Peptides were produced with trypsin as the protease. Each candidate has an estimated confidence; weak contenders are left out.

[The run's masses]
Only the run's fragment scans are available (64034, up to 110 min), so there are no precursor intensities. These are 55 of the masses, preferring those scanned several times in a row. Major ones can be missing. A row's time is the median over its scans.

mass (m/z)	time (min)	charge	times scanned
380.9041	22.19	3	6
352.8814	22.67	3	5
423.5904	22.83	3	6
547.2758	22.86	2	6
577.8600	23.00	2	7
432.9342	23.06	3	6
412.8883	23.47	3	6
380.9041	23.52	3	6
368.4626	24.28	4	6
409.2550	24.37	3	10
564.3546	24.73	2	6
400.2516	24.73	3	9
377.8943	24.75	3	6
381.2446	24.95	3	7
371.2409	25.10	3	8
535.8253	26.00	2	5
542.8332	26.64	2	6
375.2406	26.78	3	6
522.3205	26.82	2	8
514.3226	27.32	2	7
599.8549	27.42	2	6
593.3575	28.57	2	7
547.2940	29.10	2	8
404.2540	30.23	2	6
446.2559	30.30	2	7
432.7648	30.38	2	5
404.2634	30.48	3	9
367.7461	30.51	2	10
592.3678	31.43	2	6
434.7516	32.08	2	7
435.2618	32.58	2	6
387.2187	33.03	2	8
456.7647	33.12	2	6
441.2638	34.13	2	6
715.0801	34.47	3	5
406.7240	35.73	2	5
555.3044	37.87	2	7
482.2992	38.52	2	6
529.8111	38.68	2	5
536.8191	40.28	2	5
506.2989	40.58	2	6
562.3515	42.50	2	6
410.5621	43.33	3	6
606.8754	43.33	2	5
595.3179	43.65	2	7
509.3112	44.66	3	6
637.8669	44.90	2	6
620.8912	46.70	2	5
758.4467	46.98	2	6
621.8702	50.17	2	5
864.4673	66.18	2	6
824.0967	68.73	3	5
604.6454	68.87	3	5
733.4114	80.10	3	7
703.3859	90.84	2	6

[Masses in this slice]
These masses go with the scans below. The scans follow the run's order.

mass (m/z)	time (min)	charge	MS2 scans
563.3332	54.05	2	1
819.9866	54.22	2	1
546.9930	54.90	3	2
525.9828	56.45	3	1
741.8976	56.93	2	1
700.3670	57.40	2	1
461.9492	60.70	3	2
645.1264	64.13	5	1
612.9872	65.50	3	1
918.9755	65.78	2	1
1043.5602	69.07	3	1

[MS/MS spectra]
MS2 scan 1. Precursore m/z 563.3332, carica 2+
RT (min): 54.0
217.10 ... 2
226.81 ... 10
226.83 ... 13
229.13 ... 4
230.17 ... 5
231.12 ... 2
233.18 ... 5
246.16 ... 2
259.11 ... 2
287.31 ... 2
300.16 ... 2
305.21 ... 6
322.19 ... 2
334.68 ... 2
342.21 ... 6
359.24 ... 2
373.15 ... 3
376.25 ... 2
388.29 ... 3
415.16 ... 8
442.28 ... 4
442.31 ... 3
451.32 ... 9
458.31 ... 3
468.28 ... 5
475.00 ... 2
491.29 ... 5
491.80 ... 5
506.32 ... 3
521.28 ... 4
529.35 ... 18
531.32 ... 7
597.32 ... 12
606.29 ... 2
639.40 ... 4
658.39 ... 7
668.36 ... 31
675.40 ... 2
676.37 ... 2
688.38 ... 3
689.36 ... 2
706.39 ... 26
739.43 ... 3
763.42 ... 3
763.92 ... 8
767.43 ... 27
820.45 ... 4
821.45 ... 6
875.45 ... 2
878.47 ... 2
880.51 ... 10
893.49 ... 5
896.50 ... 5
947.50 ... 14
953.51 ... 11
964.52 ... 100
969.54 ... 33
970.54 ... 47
First choice: (tmtpro)-YEAVLAR
Conf.: 99%
Peak identities: y2 +AR at 246.16 | y3 +L at 359.24 | y4 +V at 458.31 | y5 +A at 529.35 | y6 +E at 658.39 | b1 +(tmtpro)-Y at 468.28 | b2 +E at 597.32 | b3 +A at 668.36 | b4 +V at 767.43 | b5 +L at 880.51 | y2-NH3 at 229.13 | y3-NH3 at 342.21 | a4 at 739.43 | internal-EAV at 300.16 | cleaved tag at 305.21

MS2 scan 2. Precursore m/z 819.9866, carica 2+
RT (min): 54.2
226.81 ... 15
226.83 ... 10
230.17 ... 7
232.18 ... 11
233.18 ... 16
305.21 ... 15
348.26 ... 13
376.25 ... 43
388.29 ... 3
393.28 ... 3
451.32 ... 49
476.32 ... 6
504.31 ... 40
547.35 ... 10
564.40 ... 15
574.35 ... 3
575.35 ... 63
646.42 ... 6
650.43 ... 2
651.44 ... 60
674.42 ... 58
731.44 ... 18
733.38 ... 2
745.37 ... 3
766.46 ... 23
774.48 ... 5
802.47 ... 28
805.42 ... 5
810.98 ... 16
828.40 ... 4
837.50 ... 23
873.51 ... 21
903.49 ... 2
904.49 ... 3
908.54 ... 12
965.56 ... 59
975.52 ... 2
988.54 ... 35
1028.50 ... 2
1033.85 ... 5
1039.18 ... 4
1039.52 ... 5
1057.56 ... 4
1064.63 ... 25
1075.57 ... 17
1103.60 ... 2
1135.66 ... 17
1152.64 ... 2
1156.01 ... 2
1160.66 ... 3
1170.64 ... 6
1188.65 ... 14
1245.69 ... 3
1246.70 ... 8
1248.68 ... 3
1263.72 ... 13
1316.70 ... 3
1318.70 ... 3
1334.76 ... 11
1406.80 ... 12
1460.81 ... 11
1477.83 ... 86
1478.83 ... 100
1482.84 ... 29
First choice: (tmtpro)-AQAVGAADSLK(tmtpro)
Conf.: 99%
Peak identities: y1 +K(tmtpro) at 451.32 | y2 +L at 564.40 | y3 +S at 651.44 | y4 +D at 766.46 | y5 +A at 837.50 | y6 +A at 908.54 | y7 +G at 965.56 | y8 +V at 1064.63 | y9 +A at 1135.66 | y10 +Q at 1263.72 | b1 +(tmtpro)-A at 376.25 | b2 +Q at 504.31 | b3 +A at 575.35 | b4 +V at 674.42 | b5 +G at 731.44 | b6 +A at 802.47 | b7 +A at 873.51 | b8 +D at 988.54 | b9 +S at 1075.57 | b10 +L at 1188.65 | y10-NH3 at 1246.70 | b9-H2O at 1057.56 | b10-H2O at 1170.64 | a1 at 348.26 | a2 at 476.32 | a3 at 547.35 | a4 at 646.42 | a6 at 774.48 | a10 at 1160.66 | precursor-H2O++ at 810.98 | cleaved tag at 305.21

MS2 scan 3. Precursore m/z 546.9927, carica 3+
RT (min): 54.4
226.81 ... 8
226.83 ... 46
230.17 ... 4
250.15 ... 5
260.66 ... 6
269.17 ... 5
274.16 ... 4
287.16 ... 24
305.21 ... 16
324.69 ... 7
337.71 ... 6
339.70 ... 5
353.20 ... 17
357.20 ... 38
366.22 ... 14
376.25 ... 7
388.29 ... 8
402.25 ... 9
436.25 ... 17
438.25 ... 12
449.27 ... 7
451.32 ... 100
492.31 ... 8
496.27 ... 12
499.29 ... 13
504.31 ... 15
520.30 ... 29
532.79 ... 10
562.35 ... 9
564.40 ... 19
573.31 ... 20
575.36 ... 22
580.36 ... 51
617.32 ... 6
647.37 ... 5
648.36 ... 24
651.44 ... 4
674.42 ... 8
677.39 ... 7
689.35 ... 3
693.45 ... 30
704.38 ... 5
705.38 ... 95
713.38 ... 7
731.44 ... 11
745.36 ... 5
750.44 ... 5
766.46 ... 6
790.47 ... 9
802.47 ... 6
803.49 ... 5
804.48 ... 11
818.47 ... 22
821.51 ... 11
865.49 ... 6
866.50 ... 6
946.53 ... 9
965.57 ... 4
The same neutral mass as scan 2, at another charge and at about the same time. The peaks in common include scan 2's b4, b5, b6, y1, y2, y3, y4 and y7.
First choice: (tmtpro)-AQAVGAADSLK(tmtpro)
Conf.: 99%
Peak identities: y1 +K(tmtpro) at 451.32 | y2 +L at 564.40 | y3 +S at 651.44 | y4 +D at 766.46 | y7 +GAA at 965.57 | b1 +(tmtpro)-A at 376.25 | b2 +Q at 504.31 | b3 +A at 575.36 | b4 +V at 674.42 | b5 +G at 731.44 | b6 +A at 802.47 | cleaved tag at 305.21

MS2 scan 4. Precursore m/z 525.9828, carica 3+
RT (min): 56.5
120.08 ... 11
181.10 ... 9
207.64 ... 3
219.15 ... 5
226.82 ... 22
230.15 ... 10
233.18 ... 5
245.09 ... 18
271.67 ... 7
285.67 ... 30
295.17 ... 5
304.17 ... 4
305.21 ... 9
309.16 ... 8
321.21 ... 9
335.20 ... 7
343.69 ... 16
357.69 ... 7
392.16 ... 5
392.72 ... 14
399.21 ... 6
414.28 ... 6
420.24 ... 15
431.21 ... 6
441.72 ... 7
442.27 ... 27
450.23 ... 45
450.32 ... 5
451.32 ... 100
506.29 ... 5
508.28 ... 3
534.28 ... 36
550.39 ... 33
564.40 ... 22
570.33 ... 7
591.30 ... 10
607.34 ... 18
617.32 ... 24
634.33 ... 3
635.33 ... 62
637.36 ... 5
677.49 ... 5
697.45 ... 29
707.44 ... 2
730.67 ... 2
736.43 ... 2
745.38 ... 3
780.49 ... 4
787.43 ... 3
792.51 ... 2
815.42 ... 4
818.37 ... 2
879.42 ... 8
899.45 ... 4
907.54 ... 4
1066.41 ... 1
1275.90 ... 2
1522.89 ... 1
First choice: (tmtpro)-HQVDDLLK(tmtpro)
Conf.: 99%
Peak identities: y1 +K(tmtpro) at 451.32 | y2 +L at 564.40 | y3 +L at 677.49 | y4 +D at 792.51 | y5 +D at 907.54 | b1 +(tmtpro)-H at 442.27 | b2 +Q at 570.33 | b2++ at 285.67 | b3++ +V at 335.20 | b4++ +D at 392.72 | b5 +D at 899.45 | b5++ at 450.23 | b5-NH3++ at 441.72 | a1 at 414.28 | cleaved tag at 305.21

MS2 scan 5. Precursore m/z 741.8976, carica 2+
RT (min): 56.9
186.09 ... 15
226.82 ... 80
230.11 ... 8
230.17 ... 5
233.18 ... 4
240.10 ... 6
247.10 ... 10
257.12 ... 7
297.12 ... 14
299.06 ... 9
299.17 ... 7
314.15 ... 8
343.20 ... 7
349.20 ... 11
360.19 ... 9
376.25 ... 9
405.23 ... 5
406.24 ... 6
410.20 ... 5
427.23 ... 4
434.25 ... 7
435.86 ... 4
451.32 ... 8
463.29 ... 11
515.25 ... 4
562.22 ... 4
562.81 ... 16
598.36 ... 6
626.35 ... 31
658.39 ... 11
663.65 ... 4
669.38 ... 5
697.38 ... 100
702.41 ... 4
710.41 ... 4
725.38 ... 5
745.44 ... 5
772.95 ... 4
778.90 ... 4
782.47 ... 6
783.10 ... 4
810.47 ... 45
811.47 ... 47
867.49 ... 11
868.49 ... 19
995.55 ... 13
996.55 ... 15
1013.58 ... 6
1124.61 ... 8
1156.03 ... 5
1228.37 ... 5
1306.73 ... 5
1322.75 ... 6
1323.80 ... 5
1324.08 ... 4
First choice: (tmtpro)-ASYAIGQQIGGN
Conf.: 99%
Peak identities: y3 +GGN at 247.10 | y4 +I at 360.19 | b1 +(tmtpro)-A at 376.25 | b2 +S at 463.29 | b3 +Y at 626.35 | b4 +A at 697.38 | b5 +I at 810.47 | b6 +G at 867.49 | b7 +Q at 995.55 | a3 at 598.36 | a4 at 669.38 | a5 at 782.47 | internal-IGQ at 299.17 | internal-GQQ at 314.15 | internal-IGQQ at 427.23 | b5 isotope at 811.47 | b7 isotope at 996.55

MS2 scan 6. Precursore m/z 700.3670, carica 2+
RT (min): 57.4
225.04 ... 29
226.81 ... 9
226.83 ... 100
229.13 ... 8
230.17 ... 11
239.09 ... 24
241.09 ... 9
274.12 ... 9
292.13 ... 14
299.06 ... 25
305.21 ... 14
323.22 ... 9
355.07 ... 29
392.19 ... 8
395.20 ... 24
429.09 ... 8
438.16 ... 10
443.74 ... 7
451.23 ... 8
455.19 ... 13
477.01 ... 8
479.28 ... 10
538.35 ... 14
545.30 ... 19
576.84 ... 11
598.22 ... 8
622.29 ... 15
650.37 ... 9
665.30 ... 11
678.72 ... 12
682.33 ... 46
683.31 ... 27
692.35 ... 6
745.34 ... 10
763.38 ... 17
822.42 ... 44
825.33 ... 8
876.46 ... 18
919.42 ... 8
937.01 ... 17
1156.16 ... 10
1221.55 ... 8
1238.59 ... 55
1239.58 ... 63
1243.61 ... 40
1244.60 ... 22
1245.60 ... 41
First choice: (tmtpro)-GTDNALWYR
Conf.: 30%
Next best: (tmtpro)-GTDNAIWYR [30%]
Peak identities (best match): y6 at 822.42 | b4 at 692.35 | b5 +A at 763.38 | b6 +L at 876.46 | cleaved tag at 305.21

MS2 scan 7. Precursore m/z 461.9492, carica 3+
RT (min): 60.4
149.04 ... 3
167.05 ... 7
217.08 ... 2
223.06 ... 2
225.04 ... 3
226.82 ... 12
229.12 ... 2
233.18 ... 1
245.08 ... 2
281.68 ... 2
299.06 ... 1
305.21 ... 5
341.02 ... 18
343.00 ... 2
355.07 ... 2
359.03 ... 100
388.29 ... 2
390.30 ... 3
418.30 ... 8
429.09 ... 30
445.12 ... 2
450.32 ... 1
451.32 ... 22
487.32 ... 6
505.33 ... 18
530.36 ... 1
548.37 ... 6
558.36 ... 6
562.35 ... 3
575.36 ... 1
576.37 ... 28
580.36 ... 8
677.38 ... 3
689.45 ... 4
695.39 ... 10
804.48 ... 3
First choice: (tmtpro)-ISALDEK(tmtpro)
Conf.: 99%
Peak identities: y1 +K(tmtpro) at 451.32 | y2 +E at 580.36 | y3 +D at 695.39 | b1 +(tmtpro)-I at 418.30 | b2 +S at 505.33 | b3 +A at 576.37 | b4 +L at 689.45 | b5 +D at 804.48 | y2-H2O at 562.35 | y2-H2O++ at 281.68 | y3-H2O at 677.38 | b2-H2O at 487.32 | b3-H2O at 558.36 | a1 at 390.30 | a3 at 548.37 | cleaved tag at 305.21

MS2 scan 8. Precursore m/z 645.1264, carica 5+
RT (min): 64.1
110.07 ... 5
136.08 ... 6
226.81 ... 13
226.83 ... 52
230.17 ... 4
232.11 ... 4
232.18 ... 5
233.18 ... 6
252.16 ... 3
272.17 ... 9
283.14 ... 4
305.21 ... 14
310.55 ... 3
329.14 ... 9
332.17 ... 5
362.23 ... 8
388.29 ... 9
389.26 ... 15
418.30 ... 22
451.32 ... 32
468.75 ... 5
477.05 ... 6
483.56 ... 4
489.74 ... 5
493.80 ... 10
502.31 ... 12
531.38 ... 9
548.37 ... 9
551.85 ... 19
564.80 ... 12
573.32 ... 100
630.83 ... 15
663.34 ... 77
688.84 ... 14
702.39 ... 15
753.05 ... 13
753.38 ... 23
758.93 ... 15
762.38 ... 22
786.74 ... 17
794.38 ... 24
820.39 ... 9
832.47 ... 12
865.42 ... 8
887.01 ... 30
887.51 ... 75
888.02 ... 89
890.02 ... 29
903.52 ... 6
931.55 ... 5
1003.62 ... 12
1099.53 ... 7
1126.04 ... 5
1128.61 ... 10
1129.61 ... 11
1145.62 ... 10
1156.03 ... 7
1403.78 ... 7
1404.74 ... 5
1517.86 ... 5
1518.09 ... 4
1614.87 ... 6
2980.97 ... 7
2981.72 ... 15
First choice: (tmtpro)-GWDMATGEK(tmtpro)DFDDPLNQQHRPR
Conf.: 90%
Peak identities: y2 +PR at 272.17 | y9 at 1145.62 | y9++ at 573.32 | y10++ +D at 630.83 | b1 +(tmtpro)-G at 362.23 | b3 +WD at 663.34 | b4 +M at 794.38 | b5 +A at 865.42 | y9-NH3 at 1128.61 | y9-NH3++ at 564.80 | imm H at 110.07 | cleaved tag at 305.21 | y9-NH3 isotope at 1129.61

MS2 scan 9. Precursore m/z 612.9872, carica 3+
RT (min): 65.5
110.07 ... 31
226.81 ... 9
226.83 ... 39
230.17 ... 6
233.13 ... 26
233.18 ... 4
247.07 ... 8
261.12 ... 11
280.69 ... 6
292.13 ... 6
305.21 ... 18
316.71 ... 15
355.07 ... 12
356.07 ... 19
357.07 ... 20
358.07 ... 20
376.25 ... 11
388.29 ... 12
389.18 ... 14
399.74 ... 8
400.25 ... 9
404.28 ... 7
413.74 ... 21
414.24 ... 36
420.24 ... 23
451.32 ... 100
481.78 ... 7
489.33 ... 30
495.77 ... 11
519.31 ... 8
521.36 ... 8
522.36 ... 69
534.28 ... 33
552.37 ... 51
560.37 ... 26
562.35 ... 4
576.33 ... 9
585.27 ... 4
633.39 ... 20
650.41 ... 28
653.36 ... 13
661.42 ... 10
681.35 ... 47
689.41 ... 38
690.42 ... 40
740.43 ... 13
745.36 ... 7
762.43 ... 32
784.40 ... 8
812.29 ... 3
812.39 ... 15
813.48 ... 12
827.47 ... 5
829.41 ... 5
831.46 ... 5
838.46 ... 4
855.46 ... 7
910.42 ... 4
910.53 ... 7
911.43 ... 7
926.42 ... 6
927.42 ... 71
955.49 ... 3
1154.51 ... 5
First choice: (tmtpro)-DNFMDPYQAK(tmtpro)
Conf.: 99%
Peak identities: y1 +K(tmtpro) at 451.32 | y2 +A at 522.36 | y3 +Q at 650.41 | y4 +Y at 813.48 | y5 +P at 910.53 | b1 +(tmtpro)-D at 420.24 | b2 +N at 534.28 | b3 +F at 681.35 | b4 +M at 812.39 | b5 +D at 927.42 | y3-NH3 at 633.39 | a3 at 653.36 | a4 at 784.40 | internal-PYQ at 389.18 | cleaved tag at 305.21

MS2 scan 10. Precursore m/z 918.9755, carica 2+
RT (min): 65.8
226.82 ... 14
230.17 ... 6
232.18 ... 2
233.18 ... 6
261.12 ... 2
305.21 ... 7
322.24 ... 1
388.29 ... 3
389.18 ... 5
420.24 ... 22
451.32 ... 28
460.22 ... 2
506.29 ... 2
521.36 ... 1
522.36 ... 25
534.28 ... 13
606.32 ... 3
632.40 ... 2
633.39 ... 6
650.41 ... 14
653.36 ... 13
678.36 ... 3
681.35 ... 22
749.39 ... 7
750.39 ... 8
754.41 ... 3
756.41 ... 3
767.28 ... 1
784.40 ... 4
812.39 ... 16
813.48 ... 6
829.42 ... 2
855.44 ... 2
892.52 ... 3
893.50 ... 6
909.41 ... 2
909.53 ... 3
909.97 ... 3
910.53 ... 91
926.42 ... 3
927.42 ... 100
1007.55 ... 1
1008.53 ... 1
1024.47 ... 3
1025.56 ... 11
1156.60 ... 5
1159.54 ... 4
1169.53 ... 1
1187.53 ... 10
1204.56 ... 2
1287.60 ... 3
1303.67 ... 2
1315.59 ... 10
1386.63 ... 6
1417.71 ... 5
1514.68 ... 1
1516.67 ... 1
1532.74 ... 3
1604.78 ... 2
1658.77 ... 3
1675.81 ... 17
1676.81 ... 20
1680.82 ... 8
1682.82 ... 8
Same neutral mass as scan 9, at another charge and at about the same time. Shared peaks include that scan's b3, b4, b5, y1, y2, y3, y4 and y5.
First choice: (tmtpro)-DNFMDPYQAK(tmtpro)
Conf.: 99%
Peak identities: y1 +K(tmtpro) at 451.32 | y2 +A at 522.36 | y3 +Q at 650.41 | y4 +Y at 813.48 | y5 +P at 910.53 | y6 +D at 1025.56 | y7 +M at 1156.60 | y8 +F at 1303.67 | y9 +N at 1417.71 | b1 +(tmtpro)-D at 420.24 | b2 +N at 534.28 | b3 +F at 681.35 | b4 +M at 812.39 | b5 +D at 927.42 | b6 +P at 1024.47 | b7 +Y at 1187.53 | b8 +Q at 1315.59 | b9 +A at 1386.63 | y3-H2O at 632.40 | y3-NH3 at 633.39 | y5-NH3 at 893.50 | y6-H2O at 1007.55 | y6-NH3 at 1008.53 | b5-H2O at 909.41 | b7-H2O at 1169.53 | a2 at 506.29 | a3 at 653.36 | a4 at 784.40 | a7 at 1159.54 | a8 at 1287.60 | precursor-H2O++ at 909.97 | internal-PY at 261.12 | internal-PYQ at 389.18 | internal-PYQA at 460.22 | cleaved tag at 305.21

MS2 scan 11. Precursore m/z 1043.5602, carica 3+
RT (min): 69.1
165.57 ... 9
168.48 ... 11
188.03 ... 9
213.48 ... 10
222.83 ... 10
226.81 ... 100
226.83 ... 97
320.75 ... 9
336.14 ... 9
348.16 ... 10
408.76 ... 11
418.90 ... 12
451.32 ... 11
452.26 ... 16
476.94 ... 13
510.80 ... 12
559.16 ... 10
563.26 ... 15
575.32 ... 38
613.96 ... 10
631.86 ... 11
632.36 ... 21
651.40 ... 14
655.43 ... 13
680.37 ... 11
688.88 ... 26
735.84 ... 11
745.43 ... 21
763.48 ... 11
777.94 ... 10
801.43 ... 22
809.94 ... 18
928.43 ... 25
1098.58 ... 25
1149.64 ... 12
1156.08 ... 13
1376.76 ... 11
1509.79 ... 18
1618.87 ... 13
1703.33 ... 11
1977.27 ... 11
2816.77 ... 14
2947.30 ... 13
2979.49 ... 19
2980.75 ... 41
First choice: (tmtpro)-LHGAHTVELNLEPSQVGNEFAEK(tmtpro) via the M+1 peak
Conf.: 90%
Peak identities: y1 +K(tmtpro) at 451.32 | y3 +AE at 651.40 | y7 at 1098.58 | y11 at 1509.79 | b7++ at 510.80 | b8 +E at 1149.64 | b8++ at 575.32 | b9++ +L at 631.86 | b10 +N at 1376.76 | b10++ at 688.88 | b11++ +L at 745.43 | b12 +E at 1618.87 | b12++ at 809.94 | b6-H2O++ at 452.26 | b10-NH3++ at 680.37 | b12-NH3++ at 801.43 | internal-EFA at 348.16 | b9++ isotope at 632.36

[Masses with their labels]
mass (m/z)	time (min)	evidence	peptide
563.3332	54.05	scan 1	(tmtpro)-YEAVLAR
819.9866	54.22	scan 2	(tmtpro)-AQAVGAADSLK(tmtpro)
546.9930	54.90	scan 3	(tmtpro)-AQAVGAADSLK(tmtpro)
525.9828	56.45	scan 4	(tmtpro)-HQVDDLLK(tmtpro)
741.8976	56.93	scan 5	(tmtpro)-ASYAIGQQIGGN
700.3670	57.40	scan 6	(tmtpro)-GTDNALWYR (only a guess)
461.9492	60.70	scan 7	(tmtpro)-ISALDEK(tmtpro)
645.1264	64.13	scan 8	(tmtpro)-GWDMATGEK(tmtpro)DFDDPLNQQHRPR
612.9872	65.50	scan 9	(tmtpro)-DNFMDPYQAK(tmtpro)
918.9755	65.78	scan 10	(tmtpro)-DNFMDPYQAK(tmtpro)
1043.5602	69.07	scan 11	(tmtpro)-LHGAHTVELNLEPSQVGNEFAEK(tmtpro) via the M+1 peak